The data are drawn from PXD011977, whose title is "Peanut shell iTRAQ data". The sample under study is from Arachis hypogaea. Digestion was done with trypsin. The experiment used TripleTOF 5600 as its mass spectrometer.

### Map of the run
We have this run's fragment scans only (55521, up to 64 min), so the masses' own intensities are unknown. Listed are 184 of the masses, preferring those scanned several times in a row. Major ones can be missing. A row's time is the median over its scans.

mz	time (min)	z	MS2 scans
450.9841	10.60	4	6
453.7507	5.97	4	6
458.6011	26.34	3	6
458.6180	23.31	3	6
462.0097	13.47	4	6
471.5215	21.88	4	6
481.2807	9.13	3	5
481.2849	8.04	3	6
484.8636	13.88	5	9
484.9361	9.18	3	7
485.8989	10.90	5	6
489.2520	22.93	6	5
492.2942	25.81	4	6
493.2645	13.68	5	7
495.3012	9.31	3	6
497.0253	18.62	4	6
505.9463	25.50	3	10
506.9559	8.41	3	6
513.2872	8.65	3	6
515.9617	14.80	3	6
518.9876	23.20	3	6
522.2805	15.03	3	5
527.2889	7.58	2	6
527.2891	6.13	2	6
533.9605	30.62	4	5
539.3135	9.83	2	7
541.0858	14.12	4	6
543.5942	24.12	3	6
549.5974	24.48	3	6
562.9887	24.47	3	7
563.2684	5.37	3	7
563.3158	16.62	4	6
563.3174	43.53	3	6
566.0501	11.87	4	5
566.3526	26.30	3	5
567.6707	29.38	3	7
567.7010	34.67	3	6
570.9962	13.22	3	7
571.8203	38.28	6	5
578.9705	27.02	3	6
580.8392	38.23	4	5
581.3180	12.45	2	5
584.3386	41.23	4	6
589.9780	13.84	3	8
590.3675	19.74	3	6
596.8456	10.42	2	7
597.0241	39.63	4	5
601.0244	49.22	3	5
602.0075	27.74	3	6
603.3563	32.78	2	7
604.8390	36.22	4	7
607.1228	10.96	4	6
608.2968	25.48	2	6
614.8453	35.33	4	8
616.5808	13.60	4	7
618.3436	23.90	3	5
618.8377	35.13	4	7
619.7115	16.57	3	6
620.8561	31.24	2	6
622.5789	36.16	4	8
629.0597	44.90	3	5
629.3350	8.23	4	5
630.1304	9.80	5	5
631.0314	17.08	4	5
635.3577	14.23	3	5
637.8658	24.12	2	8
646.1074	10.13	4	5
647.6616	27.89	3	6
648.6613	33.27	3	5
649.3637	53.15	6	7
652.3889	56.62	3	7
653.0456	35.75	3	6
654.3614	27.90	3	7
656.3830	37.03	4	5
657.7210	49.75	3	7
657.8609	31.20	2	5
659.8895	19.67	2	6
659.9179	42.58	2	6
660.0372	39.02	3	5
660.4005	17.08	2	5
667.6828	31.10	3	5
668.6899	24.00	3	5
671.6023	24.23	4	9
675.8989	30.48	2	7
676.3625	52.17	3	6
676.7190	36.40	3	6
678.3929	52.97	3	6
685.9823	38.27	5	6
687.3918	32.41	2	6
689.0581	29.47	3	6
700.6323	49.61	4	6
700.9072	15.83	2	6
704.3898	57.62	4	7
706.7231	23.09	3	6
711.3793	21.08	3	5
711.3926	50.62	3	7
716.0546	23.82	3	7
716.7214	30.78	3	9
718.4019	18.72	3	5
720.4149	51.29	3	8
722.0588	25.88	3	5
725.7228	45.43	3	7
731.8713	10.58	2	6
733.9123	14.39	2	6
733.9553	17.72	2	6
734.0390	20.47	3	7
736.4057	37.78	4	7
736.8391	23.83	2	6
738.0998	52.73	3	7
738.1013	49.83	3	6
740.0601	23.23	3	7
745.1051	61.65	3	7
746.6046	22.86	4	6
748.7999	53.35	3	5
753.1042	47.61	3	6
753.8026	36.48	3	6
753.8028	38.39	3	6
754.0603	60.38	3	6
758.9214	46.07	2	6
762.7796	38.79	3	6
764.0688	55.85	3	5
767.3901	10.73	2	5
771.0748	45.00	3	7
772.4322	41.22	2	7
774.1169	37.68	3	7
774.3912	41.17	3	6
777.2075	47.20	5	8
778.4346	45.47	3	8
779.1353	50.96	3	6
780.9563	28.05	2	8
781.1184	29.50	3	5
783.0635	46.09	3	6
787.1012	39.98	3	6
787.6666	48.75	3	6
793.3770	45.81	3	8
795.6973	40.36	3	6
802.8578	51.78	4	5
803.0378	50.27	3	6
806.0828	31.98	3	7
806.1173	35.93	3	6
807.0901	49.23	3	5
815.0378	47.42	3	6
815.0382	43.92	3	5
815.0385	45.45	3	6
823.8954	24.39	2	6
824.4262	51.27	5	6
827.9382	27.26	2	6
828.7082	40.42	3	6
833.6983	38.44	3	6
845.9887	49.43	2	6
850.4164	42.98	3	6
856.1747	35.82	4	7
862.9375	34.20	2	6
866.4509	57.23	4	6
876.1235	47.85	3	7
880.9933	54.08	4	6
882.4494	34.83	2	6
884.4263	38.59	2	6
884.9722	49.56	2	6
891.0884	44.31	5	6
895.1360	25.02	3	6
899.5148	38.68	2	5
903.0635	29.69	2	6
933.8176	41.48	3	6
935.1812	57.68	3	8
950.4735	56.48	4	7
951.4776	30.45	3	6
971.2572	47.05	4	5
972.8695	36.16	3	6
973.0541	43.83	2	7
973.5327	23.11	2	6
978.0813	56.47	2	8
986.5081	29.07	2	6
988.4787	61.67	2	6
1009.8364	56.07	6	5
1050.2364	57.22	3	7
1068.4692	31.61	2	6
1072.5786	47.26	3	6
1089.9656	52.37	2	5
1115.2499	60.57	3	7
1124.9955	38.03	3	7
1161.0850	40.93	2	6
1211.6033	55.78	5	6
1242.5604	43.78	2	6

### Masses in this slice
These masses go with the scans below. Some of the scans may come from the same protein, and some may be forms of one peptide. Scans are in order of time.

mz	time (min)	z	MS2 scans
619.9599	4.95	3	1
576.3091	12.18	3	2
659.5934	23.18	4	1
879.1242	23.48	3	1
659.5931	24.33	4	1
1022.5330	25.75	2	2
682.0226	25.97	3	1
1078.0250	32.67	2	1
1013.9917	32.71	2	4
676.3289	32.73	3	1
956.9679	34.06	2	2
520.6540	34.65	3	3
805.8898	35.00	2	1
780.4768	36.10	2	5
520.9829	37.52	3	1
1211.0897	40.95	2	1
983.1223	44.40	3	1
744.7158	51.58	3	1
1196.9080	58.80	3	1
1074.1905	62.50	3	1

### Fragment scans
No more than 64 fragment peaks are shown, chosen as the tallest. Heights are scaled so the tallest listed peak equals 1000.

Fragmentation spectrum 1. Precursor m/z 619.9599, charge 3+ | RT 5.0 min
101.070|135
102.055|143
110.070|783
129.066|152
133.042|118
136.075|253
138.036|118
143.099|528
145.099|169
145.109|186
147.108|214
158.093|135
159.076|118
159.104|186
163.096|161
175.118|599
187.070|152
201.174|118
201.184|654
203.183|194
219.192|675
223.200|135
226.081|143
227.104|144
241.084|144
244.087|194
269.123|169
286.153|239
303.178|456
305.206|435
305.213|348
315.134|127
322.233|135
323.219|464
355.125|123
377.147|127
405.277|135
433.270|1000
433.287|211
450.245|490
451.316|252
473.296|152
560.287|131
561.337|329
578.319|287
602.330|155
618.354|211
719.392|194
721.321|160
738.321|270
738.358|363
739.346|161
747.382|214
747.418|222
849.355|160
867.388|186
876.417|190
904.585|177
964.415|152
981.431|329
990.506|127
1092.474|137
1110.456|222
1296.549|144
Sequences that fit:
- [iTRAQ8plex]-QQGEENEC[Carbamidomethyl]QFQR with an M+1 precursor	very strong, 99%
Marked peaks: 175.12 y1 | 303.18 y2 | 450.25 y3 | 738.32 y5 | 867.39 y6 | 981.43 y7 | 1110.46 y8 | 1296.55 y10 | 433.27 b1 | 561.34 b2 | 618.35 b3 | 747.38 b4 | 158.09 y1-17 | 286.15 y2-17 | 721.32 y5-17 | 849.36 y6-18 | 1092.47 y8-18 | 405.28 a1 | 101.07 imm Q | 102.06 imm E | 133.04 imm C(cam) | 305.21 tag ion

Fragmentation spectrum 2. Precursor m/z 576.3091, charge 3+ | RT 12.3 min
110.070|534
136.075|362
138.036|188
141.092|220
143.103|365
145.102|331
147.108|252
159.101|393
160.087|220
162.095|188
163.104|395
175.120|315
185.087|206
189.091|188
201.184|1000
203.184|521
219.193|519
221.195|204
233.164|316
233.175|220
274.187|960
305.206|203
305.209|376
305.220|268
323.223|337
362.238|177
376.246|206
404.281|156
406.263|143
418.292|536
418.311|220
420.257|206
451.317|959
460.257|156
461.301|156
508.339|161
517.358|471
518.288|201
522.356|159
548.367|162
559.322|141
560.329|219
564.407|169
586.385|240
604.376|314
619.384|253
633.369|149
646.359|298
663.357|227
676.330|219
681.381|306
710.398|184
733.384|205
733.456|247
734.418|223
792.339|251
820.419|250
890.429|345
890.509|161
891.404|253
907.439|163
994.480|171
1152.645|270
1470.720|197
Sequences that fit:
- [iTRAQ8plex]-LVSESSSSSAVDVR	very strong, 99%
Marked peaks: 175.12 y1 | 274.19 y2 | 559.32 y5 | 646.36 y6 | 733.38 y7 | 820.42 y8 | 907.44 y9 | 994.48 y10 | 418.29 b1 | 517.36 b2 | 890.43 y9-17 | 586.39 b3-18

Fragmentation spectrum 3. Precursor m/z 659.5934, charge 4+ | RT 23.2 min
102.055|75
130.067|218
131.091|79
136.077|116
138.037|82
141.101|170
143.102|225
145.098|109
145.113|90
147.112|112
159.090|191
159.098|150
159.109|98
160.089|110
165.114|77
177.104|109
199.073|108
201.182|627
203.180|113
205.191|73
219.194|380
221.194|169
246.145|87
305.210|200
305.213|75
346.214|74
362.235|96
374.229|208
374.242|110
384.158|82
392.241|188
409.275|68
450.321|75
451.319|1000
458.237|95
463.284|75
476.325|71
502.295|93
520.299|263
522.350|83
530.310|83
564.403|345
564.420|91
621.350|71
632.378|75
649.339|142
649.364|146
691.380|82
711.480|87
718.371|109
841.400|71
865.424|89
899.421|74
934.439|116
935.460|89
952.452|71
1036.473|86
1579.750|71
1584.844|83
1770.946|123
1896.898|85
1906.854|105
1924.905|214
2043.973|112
Sequences that fit:
- [iTRAQ8plex]-SQESESVEDRETWGFLK[iTRAQ8plex]	very strong, 99%
Marked peaks: 451.32 y1 | 564.40 y2 | 711.48 y3 | 1584.84 y10 | 1770.95 y12 | 392.24 b1 | 520.30 b2 | 649.34 b3 | 865.42 b5 | 952.45 b6 | 841.40 b12^2+ | 934.44 b13^2+ | 1924.91 b14 | 1036.47 b15^2+ | 502.30 b2-18 | 718.37 b4-18 | 1906.85 b14-18 | 621.35 a3 | 1896.90 a14 | 102.06 imm E | 159.09 imm W | 305.21 tag ion

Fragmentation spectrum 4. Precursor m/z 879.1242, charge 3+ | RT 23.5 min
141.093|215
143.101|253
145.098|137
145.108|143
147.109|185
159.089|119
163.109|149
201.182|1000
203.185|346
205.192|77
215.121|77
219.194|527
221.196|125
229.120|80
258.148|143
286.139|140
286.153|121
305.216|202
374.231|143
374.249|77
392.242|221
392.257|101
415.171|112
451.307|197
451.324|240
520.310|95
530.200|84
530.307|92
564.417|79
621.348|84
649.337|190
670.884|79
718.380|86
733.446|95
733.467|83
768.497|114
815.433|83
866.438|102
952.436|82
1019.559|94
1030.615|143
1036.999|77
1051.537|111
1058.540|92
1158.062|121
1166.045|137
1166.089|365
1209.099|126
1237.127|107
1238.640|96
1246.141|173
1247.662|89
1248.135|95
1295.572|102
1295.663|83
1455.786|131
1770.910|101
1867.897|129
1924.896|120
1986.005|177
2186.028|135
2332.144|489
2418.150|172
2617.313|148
Same neutral mass as scan 3, at another charge and at about the same time. Recurring here: scan 3's b1, b2, b3, b6, b14, y1 and y12.
Sequences that fit:
- [iTRAQ8plex]-SQESESVEDRETWGFLK[iTRAQ8plex]	very strong, 99%
Marked peaks: 451.32 y1 | 768.50 y4 | 670.88 y8^2+ | 1455.79 y9 | 1770.91 y12 | 1058.54 y15^2+ | 392.24 b1 | 520.31 b2 | 649.34 b3 | 952.44 b6 | 1051.54 b7 | 1295.57 b9 | 1867.90 b13 | 1924.90 b14 | 718.38 b4-18 | 621.35 a3 | 159.09 imm W | 305.22 tag ion

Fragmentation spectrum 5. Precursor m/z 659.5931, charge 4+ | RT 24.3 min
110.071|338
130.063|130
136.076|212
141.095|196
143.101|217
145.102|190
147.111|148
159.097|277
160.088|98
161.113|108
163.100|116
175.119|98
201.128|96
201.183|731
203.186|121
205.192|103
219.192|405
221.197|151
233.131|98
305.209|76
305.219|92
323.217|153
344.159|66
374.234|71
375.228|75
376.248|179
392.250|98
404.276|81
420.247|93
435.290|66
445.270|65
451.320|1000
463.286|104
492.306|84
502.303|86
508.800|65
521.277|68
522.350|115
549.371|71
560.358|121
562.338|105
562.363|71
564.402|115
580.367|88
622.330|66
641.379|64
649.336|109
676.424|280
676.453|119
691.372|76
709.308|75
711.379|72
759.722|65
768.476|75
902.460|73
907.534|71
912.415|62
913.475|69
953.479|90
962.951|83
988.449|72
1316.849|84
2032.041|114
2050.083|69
Same precursor as scan 3. Recurring here: scan 3's b1, b3, y1 and y2.
Sequences that fit:
- [iTRAQ8plex]-SQESESVEDRETWGFLK[iTRAQ8plex]	strong, 90%
Marked peaks: 451.32 y1 | 564.40 y2 | 392.25 b1 | 649.34 b3 | 962.95 b14^2+ | 502.30 b2-18 | 492.31 a2

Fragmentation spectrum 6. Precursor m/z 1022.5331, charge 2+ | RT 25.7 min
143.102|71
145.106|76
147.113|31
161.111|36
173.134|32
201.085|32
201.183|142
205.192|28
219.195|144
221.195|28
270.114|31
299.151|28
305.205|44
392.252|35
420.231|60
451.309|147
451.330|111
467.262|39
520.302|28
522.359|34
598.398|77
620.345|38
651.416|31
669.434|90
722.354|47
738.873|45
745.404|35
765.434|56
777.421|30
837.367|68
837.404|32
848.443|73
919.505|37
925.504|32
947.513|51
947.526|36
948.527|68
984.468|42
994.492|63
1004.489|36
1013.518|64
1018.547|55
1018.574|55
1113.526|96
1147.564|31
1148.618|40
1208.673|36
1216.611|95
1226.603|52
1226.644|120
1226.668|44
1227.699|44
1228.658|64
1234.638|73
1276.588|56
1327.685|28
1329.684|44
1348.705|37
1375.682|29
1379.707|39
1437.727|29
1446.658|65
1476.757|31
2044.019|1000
Sequences that fit:
- [iTRAQ8plex]-SQSDN[Deamidated]FEYVAFK[iTRAQ8plex]	strong, 85%
Marked peaks: 451.33 y1 | 598.40 y2 | 669.43 y3 | 1437.73 y9 | 392.25 b1 | 520.30 b2 | 722.35 b4 | 837.40 b5 | 984.47 b6 | 1113.53 b7 | 1276.59 b8 | 1446.66 b10 | 1013.52 p-18^2+

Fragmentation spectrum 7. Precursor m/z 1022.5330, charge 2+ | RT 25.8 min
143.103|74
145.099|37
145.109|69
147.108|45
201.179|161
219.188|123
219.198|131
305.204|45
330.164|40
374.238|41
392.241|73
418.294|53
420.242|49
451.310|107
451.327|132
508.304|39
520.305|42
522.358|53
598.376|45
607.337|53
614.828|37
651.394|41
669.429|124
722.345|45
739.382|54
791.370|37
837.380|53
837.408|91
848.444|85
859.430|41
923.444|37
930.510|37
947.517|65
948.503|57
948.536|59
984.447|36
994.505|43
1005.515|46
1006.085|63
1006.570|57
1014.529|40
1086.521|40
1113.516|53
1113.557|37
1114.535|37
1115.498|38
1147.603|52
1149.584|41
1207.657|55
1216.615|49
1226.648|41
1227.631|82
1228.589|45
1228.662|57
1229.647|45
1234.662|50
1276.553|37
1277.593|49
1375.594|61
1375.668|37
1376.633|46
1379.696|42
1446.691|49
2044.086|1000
The same precursor as scan 6 and at about the same time. Shared peaks include that scan's b1, b2, b4, b6, b7 and y3.
Sequences that fit:
- [iTRAQ8plex]-SQSDN[Deamidated]FEYVAFK[iTRAQ8plex]	very strong, 99%
Marked peaks: 451.31 y1 | 598.38 y2 | 669.43 y3 | 1207.66 y7 | 392.24 b1 | 520.31 b2 | 607.34 b3 | 722.35 b4 | 837.38 b5 | 984.45 b6 | 1113.52 b7 | 1276.55 b8 | 1375.59 b9 | 1446.69 b10

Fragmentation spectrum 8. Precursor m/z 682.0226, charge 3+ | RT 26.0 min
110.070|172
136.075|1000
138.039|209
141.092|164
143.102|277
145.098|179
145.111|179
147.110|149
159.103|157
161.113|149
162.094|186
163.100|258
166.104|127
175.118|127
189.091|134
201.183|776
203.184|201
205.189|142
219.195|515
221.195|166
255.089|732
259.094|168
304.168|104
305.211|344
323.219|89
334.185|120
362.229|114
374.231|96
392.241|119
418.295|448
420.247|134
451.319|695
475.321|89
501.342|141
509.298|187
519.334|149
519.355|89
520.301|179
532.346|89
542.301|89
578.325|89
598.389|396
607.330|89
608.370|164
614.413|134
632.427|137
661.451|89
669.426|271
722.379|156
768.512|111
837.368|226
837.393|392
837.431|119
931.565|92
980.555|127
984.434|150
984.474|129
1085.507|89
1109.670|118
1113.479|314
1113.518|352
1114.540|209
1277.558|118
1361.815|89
Same neutral mass as scan 7, in a different charge state and at about the same time. Shared peaks include that scan's b1, b2, b3, b5, b7, y1, y2 and y3.
Sequences that fit:
- [iTRAQ8plex]-SQSDN[Deamidated]FEYVAFK[iTRAQ8plex]	very strong, 98%
Marked peaks: 451.32 y1 | 598.39 y2 | 669.43 y3 | 931.57 y5 | 392.24 b1 | 520.30 b2 | 607.33 b3 | 837.39 b5 | 984.47 b6 | 1113.52 b7 | 1085.51 a7 | 136.08 imm Y | 305.21 tag ion

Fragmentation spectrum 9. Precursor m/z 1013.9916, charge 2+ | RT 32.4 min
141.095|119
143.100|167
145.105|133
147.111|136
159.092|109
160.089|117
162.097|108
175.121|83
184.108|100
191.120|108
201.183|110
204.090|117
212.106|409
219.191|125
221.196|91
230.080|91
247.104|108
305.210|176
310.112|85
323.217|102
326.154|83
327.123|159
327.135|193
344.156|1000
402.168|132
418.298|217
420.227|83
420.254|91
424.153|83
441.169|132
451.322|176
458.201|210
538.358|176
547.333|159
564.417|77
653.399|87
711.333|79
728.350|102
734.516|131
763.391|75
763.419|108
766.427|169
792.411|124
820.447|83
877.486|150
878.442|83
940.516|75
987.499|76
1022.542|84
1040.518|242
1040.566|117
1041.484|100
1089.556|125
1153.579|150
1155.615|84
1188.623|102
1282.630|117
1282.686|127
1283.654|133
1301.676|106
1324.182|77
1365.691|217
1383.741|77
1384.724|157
Sequences that fit:
- [iTRAQ8plex]-IESEGGYIETWNPNN	weak, 50%
- [iTRAQ8plex]-LESEGGYIETWNPNN	weak, 50%
Marked peaks for the leading candidate: 247.10 y2 | 344.16 y3 | 458.20 y4 | 418.30 b1 | 547.33 b2 | 763.42 b4 | 820.45 b5 | 1040.52 b7 | 1282.63 b9 | 230.08 y2-17 | 327.14 y3-17 | 441.17 y4-17 | 1365.69 b10-18 | 159.09 imm W

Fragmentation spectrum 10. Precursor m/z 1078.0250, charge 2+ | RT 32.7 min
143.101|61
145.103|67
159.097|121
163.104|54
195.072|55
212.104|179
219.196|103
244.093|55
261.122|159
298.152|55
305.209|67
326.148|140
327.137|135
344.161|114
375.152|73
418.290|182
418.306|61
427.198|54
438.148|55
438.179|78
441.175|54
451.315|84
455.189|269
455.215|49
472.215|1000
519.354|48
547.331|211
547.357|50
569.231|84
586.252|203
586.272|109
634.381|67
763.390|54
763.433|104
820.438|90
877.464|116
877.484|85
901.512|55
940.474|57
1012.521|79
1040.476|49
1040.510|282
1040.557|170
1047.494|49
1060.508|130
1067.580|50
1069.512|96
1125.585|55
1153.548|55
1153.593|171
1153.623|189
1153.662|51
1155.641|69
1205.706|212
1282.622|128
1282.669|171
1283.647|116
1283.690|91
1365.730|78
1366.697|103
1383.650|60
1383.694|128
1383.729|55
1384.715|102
Sequences that fit:
- [iTRAQ8plex]-IESEGGYIETWNPNNQ	weak, 50%
- [iTRAQ8plex]-LESEGGYIETWNPNNQ	weak, 50%
Marked peaks for the leading candidate: 261.12 y2 | 472.22 y4 | 586.25 y5 | 418.29 b1 | 547.33 b2 | 634.38 b3 | 820.44 b5 | 877.46 b6 | 1040.51 b7 | 1153.59 b8 | 1282.67 b9 | 1383.69 b10 | 244.09 y2-17 | 455.19 y4-17 | 569.23 y5-17 | 519.35 a2 | 1012.52 a7 | 1069.51 p-17^2+ | 212.10 internal NP | 326.15 internal NPN

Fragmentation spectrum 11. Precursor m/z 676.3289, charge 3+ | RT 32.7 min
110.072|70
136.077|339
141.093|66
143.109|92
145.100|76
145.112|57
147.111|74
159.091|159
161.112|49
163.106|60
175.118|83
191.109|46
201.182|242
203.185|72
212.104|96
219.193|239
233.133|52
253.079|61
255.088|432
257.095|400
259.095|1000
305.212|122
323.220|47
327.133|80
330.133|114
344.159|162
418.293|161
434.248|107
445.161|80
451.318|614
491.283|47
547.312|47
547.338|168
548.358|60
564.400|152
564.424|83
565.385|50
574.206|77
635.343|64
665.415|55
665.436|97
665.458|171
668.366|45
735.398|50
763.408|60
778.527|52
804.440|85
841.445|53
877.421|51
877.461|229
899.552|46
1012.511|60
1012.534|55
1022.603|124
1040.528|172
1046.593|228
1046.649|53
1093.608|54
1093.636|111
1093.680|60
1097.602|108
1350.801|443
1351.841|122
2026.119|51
Sequences that fit:
- [iTRAQ8plex]-IESEGGYIETWNPNN	weak, 40%
- [iTRAQ8plex]-LESEGGYIETWNPNN	weak, 40%
Marked peaks for the leading candidate: 344.16 y3 | 418.29 b1 | 547.34 b2 | 763.41 b4 | 877.46 b6 | 1040.53 b7 | 327.13 y3-17 | 136.08 imm Y | 159.09 imm W | 305.21 tag ion

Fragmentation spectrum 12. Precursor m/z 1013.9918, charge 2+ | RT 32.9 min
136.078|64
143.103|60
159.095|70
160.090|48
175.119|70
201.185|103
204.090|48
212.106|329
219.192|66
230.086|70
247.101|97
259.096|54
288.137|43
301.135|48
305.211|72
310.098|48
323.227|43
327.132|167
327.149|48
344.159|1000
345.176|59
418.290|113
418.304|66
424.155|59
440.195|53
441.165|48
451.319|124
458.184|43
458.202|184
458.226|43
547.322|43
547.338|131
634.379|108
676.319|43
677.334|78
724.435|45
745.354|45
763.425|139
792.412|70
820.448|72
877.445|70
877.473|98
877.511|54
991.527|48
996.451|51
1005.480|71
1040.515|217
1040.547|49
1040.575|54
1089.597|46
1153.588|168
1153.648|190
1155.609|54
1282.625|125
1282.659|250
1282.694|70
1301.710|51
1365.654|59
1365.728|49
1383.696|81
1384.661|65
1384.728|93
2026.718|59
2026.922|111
Sequences that fit:
- [iTRAQ8plex]-IESEGGYIETWNPNN	weak, 50%
- [iTRAQ8plex]-LESEGGYIETWNPNN	weak, 50%
Marked peaks for the leading candidate: 247.10 y2 | 344.16 y3 | 458.20 y4 | 418.29 b1 | 547.34 b2 | 634.38 b3 | 763.43 b4 | 820.45 b5 | 877.45 b6 | 1040.52 b7 | 1153.59 b8 | 1282.66 b9 | 1383.70 b10 | 327.13 y3-17 | 441.17 y4-17 | 1005.48 p-17^2+ | 288.14 internal TW | 136.08 imm Y | 305.21 tag ion

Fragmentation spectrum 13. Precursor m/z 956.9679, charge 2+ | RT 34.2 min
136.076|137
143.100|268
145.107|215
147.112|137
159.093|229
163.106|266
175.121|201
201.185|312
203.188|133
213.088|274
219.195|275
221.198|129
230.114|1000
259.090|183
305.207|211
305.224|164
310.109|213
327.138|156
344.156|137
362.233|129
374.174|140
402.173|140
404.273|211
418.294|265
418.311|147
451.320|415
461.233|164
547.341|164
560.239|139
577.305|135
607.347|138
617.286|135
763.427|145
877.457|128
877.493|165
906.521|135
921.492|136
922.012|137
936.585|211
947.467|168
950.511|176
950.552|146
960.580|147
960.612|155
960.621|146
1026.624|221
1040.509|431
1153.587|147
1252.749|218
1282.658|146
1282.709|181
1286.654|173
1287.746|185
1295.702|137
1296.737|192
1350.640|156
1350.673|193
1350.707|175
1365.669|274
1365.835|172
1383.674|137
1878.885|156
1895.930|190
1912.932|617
Sequences that fit:
- [iTRAQ8plex]-IESEGGYIETWNPN	weak, 50%
- [iTRAQ8plex]-LESEGGYIETWNPN	weak, 50%
Marked peaks for the leading candidate: 230.11 y2 | 344.16 y3 | 418.29 b1 | 547.34 b2 | 763.43 b4 | 877.46 b6 | 1040.51 b7 | 1153.59 b8 | 1282.66 b9 | 1383.67 b10 | 213.09 y2-17 | 1365.67 b10-18 | 1912.93 p | 136.08 imm Y | 159.09 imm W

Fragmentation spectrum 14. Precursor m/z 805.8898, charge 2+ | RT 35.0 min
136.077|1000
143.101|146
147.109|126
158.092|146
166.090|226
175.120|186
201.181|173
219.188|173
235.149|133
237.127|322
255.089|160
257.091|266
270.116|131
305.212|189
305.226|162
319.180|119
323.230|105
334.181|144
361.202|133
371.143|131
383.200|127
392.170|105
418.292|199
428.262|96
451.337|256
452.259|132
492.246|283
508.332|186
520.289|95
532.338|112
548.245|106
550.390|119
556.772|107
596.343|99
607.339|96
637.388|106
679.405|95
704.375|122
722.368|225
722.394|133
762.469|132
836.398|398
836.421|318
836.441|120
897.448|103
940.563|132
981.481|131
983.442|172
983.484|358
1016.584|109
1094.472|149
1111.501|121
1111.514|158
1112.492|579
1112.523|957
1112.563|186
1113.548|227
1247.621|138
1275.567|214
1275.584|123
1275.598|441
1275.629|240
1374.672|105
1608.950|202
Sequences that fit:
- [iTRAQ8plex]-SQSDNFEYVAF	very strong, 99%
Marked peaks: 166.09 y1 | 237.13 y2 | 607.34 b3 | 722.37 b4 | 836.40 b5 | 983.48 b6 | 1112.52 b7 | 1275.58 b8 | 1374.67 b9 | 334.18 internal YVA | 136.08 imm Y | 305.21 tag ion

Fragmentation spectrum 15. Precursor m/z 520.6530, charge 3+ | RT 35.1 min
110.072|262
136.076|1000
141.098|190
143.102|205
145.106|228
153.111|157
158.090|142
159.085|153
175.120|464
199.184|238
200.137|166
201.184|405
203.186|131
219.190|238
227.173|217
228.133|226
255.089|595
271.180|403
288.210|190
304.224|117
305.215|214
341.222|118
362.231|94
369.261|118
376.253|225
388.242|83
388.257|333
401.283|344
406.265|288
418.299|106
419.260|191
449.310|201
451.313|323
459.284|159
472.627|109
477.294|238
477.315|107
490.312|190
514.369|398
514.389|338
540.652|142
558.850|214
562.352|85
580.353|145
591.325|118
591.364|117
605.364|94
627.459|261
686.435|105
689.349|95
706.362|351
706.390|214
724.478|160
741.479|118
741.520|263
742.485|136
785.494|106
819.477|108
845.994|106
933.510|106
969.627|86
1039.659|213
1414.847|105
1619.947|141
Sequences that fit:
- [iTRAQ8plex]-TANDLNLLILR	very strong, 99%
Marked peaks: 175.12 y1 | 288.21 y2 | 401.28 y3 | 514.37 y4 | 627.46 y5 | 969.63 y8 | 406.27 b1 | 477.29 b2 | 706.36 b4 | 933.51 b6 | 158.09 y1-17 | 271.18 y2-17 | 724.48 y6-17 | 459.28 b2-18 | 689.35 b4-17 | 449.31 a2 | 341.22 internal LNL | 305.22 tag ion

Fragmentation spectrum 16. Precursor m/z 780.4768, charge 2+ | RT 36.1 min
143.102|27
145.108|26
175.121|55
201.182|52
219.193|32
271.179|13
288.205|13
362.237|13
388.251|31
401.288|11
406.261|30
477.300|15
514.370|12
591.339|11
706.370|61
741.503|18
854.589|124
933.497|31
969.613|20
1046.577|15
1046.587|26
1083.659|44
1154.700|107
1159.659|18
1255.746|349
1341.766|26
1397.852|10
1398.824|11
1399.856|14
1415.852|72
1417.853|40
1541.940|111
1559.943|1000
Same neutral mass as scan 15, at another charge. Shared peaks include that scan's b2, b4, b6, y1, y2, y3, y4 and y8.
Sequences that fit:
- [iTRAQ8plex]-TANDLNLLILR	very strong, 99%
Marked peaks: 175.12 y1 | 288.21 y2 | 401.29 y3 | 514.37 y4 | 741.50 y6 | 854.59 y7 | 969.61 y8 | 1083.66 y9 | 1154.70 y10 | 406.26 b1 | 477.30 b2 | 591.34 b3 | 706.37 b4 | 933.50 b6 | 1046.58 b7 | 1159.66 b8 | 271.18 y2-17 | 1559.94 p

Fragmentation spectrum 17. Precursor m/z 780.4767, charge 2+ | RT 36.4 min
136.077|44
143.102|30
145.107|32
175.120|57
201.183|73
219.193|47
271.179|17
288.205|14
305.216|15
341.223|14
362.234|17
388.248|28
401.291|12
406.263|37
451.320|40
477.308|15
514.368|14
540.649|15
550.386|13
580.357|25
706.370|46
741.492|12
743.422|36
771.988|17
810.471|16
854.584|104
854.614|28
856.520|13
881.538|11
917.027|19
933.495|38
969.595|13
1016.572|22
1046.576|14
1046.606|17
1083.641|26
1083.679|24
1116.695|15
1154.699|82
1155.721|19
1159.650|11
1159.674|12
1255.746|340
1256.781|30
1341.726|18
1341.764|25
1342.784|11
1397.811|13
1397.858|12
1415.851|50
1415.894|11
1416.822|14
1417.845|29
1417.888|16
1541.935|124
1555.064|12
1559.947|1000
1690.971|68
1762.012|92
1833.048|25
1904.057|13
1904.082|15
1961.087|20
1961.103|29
Same precursor as scan 16 and at about the same time. The peaks in common include that scan's y2, y3, y4, y6, y7, y8, y9 and y10.
Sequences that fit:
- [iTRAQ8plex]-TANDLNLLILR	very strong, 99%
Marked peaks: 175.12 y1 | 288.21 y2 | 401.29 y3 | 514.37 y4 | 741.49 y6 | 854.58 y7 | 969.60 y8 | 1083.64 y9 | 1154.70 y10 | 406.26 b1 | 706.37 b4 | 933.50 b6 | 1046.58 b7 | 1159.67 b8 | 271.18 y2-17 | 1559.95 p | 305.22 tag ion

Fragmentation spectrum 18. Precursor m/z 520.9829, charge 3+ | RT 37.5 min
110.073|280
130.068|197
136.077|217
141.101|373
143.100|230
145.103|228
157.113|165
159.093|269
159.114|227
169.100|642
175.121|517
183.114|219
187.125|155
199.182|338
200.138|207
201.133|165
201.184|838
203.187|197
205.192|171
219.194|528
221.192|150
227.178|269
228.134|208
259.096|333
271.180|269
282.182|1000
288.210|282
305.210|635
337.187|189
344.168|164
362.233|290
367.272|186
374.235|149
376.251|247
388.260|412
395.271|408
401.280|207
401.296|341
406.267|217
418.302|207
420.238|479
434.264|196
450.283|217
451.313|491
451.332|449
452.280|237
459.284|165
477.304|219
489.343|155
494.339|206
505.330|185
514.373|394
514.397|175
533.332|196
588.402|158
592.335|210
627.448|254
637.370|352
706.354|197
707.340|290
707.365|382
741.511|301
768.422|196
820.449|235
Against scan 16, the neutral mass is about 0.99 Da heavier. The peaks in common include that scan's b1, b2, y1, y2, y3, y4 and y6. Shifted by that mass: that scan's b3 to 592.34.
Sequences that fit:
- [iTRAQ8plex]-TAN[Deamidated]DLNLLILR	very strong, 99%
Marked peaks: 175.12 y1 | 288.21 y2 | 401.28 y3 | 514.37 y4 | 627.45 y5 | 741.51 y6 | 406.27 b1 | 477.30 b2 | 592.34 b3 | 707.34 b4 | 820.45 b5 | 271.18 y2-17 | 459.28 b2-18

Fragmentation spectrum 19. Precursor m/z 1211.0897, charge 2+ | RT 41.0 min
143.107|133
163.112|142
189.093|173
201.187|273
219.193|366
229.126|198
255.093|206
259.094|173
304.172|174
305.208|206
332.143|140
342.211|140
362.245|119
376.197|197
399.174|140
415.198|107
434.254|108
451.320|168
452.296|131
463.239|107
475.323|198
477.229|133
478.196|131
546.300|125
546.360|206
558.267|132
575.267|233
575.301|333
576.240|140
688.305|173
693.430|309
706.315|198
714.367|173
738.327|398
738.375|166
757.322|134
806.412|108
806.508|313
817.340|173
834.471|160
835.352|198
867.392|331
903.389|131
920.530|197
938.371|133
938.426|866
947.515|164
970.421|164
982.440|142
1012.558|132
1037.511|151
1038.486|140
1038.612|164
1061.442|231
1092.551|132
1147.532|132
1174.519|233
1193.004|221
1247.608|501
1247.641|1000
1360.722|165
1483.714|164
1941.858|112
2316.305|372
Sequences that fit:
- LDFQSDEPELPLVAEYPSSER	moderate, 80%
Marked peaks: 738.33 y6 | 867.39 y7 | 938.43 y8 | 1037.51 y9 | 1247.64 y11 | 1360.72 y12 | 706.32 b6 | 835.35 b7 | 1061.44 b9 | 1174.52 b10 | 1483.71 b13 | 688.31 b6-18 | 817.34 b7-18 | 478.20 internal DFQS

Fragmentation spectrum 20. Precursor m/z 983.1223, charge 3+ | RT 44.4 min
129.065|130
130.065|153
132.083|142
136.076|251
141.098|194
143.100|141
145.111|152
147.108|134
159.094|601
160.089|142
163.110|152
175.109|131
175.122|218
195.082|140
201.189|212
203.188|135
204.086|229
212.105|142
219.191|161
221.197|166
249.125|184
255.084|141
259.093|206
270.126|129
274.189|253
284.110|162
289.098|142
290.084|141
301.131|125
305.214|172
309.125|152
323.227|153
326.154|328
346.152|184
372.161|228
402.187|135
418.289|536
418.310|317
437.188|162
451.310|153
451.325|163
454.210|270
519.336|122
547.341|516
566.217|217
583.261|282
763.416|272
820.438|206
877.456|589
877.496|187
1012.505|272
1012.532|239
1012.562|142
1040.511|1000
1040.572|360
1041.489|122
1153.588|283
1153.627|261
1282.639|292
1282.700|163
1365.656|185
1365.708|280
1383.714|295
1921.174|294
Sequences that fit:
- [iTRAQ8plex]-IESEGGYIETWNPNNQEFEC[Carbamidomethyl]AGV	weak, 45%
- [iTRAQ8plex]-LESEGGYIETWNPNNQEFEC[Carbamidomethyl]AGV	weak, 45%
Marked peaks for the leading candidate: 175.11 y2 | 418.29 b1 | 547.34 b2 | 763.42 b4 | 820.44 b5 | 877.46 b6 | 1040.51 b7 | 1153.59 b8 | 1282.64 b9 | 1383.71 b10 | 1365.71 b10-18 | 519.34 a2 | 1012.53 a7 | 289.10 internal C[Carbamidomethyl]AG | 136.08 imm Y | 159.09 imm W | 305.21 tag ion

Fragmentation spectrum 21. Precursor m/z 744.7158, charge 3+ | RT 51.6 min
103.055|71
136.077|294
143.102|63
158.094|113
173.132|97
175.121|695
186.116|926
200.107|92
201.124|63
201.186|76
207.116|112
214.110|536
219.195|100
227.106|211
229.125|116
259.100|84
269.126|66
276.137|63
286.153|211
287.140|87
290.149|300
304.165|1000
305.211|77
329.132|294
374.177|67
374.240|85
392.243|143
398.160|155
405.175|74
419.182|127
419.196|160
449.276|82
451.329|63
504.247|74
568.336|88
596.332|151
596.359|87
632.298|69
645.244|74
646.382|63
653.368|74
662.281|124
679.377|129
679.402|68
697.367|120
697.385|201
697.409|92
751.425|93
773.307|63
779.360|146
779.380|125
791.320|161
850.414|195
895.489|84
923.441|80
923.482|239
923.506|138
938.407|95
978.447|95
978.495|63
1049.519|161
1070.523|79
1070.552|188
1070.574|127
Sequences that fit:
- [iTRAQ8plex]-SGFTPEFLAQAFQVDDR	very strong, 99%
Marked peaks: 175.12 y1 | 290.15 y2 | 405.18 y3 | 504.25 y4 | 632.30 y5 | 779.36 y6 | 850.41 y7 | 978.45 y8 | 1049.52 y9 | 392.24 b1 | 596.33 b3 | 697.39 b4 | 923.48 b6 | 1070.55 b7 | 158.09 y1-17 | 679.38 b4-18 | 568.34 a3 | 895.49 a6 | 305.21 tag ion

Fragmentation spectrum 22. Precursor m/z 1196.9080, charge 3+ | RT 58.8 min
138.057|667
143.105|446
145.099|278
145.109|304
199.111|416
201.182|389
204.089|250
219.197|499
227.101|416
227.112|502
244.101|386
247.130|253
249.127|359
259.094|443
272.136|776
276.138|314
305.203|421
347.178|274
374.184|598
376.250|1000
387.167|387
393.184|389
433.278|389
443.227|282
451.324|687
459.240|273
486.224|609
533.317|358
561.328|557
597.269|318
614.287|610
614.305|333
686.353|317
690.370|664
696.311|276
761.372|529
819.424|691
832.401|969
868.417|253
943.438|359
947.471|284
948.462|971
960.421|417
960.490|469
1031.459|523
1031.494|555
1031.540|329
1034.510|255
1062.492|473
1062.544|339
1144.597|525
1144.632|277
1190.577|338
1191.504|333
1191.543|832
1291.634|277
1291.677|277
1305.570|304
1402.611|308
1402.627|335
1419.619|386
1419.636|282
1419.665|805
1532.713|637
Sequences that fit:
- [iTRAQ8plex]-AGQEEENEGGNIFSGFTPEFLAQAFQVDD[Dehydrated]R	strong, 85%
Marked peaks: 272.14 y2 | 387.17 y3 | 486.22 y4 | 614.29 y5 | 761.37 y6 | 832.40 y7 | 1031.49 y9 | 1144.60 y10 | 1291.63 y11 | 376.25 b1 | 433.28 b2 | 561.33 b3 | 690.37 b4 | 819.42 b5 | 948.46 b6 | 1062.49 b7 | 1191.54 b8 | 1305.57 b10 | 1419.64 b11 | 1532.71 b12 | 597.27 y5-17 | 943.44 y8-17 | 1190.58 y22-18^2+ | 1402.61 b11-17 | 1034.51 a7 | 227.10 internal PE | 259.09 internal EE | 686.35 internal PEFLAQ

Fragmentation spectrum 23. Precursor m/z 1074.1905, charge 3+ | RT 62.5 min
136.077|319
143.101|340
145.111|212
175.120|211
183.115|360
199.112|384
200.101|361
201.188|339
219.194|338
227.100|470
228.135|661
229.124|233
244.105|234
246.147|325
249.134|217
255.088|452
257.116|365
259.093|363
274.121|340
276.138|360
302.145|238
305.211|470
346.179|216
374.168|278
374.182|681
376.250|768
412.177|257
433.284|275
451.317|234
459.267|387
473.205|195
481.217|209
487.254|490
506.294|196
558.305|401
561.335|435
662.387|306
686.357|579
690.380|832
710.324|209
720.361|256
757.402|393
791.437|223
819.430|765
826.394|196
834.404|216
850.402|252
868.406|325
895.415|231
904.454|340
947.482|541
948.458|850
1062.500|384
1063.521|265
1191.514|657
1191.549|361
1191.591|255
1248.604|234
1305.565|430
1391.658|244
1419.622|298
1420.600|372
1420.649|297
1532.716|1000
Against scan 22, this peptide measures about 368.15 Da lighter. Recurring here: scan 22's b4, b5, b6, b7, b8, b10, b11 and b12.
Sequences that fit:
- [iTRAQ8plex]-AGQEEENEGGNIFSGFTPEFLAQAFQV	strong, 90%
Marked peaks: 246.15 y2 | 376.25 b1 | 561.34 b3 | 690.38 b4 | 819.43 b5 | 948.46 b6 | 1062.50 b7 | 1191.55 b8 | 1305.57 b10 | 1419.62 b11 | 1532.72 b12 | 228.14 y2-18 | 346.18 internal FTP | 487.25 internal PEFL | 686.36 internal PEFLAQ | 305.21 tag ion

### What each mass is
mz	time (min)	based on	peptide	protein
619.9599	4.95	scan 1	[iTRAQ8plex]-QQGEENEC[Carbamidomethyl]QFQR with an M+1 precursor	a variant or close relative of Arachin 6 (A1DZF0)
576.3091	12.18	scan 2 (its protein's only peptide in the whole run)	[iTRAQ8plex]-LVSESSSSSAVDVR	Cupin type-2 domain-containing protein (A0A445CNY5) (rests on one peptide)
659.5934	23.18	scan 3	[iTRAQ8plex]-SQESESVEDRETWGFLK[iTRAQ8plex]	Sec16 Sec23-binding domain-containing protein (A0A445E1Z9)
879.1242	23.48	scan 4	[iTRAQ8plex]-SQESESVEDRETWGFLK[iTRAQ8plex]	Sec16 Sec23-binding domain-containing protein (A0A445E1Z9)
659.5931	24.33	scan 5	[iTRAQ8plex]-SQESESVEDRETWGFLK[iTRAQ8plex]	Sec16 Sec23-binding domain-containing protein (A0A445E1Z9)
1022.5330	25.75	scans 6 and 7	[iTRAQ8plex]-SQSDN[Deamidated]FEYVAFK[iTRAQ8plex]	a variant or close relative of Arachin 6 (A1DZF0)
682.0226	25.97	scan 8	[iTRAQ8plex]-SQSDN[Deamidated]FEYVAFK[iTRAQ8plex]	a variant or close relative of Arachin 6 (A1DZF0)
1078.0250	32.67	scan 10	[iTRAQ8plex]-IESEGGYIETWNPNNQ (I or L uncertain)	Arachin 6 (A1DZF0)
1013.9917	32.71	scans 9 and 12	[iTRAQ8plex]-IESEGGYIETWNPNN (I or L uncertain)	Arachin 6 (A1DZF0)
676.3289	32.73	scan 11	[iTRAQ8plex]-IESEGGYIETWNPNN (only a guess)	Arachin 6 (A1DZF0), if the peptide is right
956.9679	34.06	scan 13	[iTRAQ8plex]-IESEGGYIETWNPN (I or L uncertain)	Arachin 6 (A1DZF0)
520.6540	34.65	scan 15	[iTRAQ8plex]-TANDLNLLILR	a variant or close relative of Arachin 6 (A1DZF0)
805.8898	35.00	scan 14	[iTRAQ8plex]-SQSDNFEYVAF	a variant or close relative of Arachin 6 (A1DZF0)
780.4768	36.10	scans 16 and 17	[iTRAQ8plex]-TANDLNLLILR	a variant or close relative of Arachin 6 (A1DZF0)
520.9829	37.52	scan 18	[iTRAQ8plex]-TAN[Deamidated]DLNLLILR	a variant or close relative of Arachin 6 (A1DZF0)
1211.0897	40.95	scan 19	LDFQSDEPELPLVAEYPSSER (uncertain)	Sec16 Sec23-binding domain-containing protein (A0A445E1Z9), if the peptide is right
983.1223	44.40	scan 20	[iTRAQ8plex]-IESEGGYIETWNPNNQEFEC[Carbamidomethyl]AGV (I or L uncertain)	Arachin 6 (A1DZF0)
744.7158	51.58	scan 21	[iTRAQ8plex]-SGFTPEFLAQAFQVDDR	a variant or close relative of Arachin 6 (A1DZF0)
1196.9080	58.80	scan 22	[iTRAQ8plex]-AGQEEENEGGNIFSGFTPEFLAQAFQVDD[Dehydrated]R	a variant or close relative of Arachin 6 (A1DZF0)
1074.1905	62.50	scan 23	[iTRAQ8plex]-AGQEEENEGGNIFSGFTPEFLAQAFQV	a variant or close relative of Arachin 6 (A1DZF0)

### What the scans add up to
- Scans 1, 6, 7, 8, 9, 10, 12, 13, 14, 15, 16, 17, 18, 20, 21, 22 and 23: 11 peptides of Arachin 6 (A1DZF0) or of its close relatives. Scan 11 may belong here too.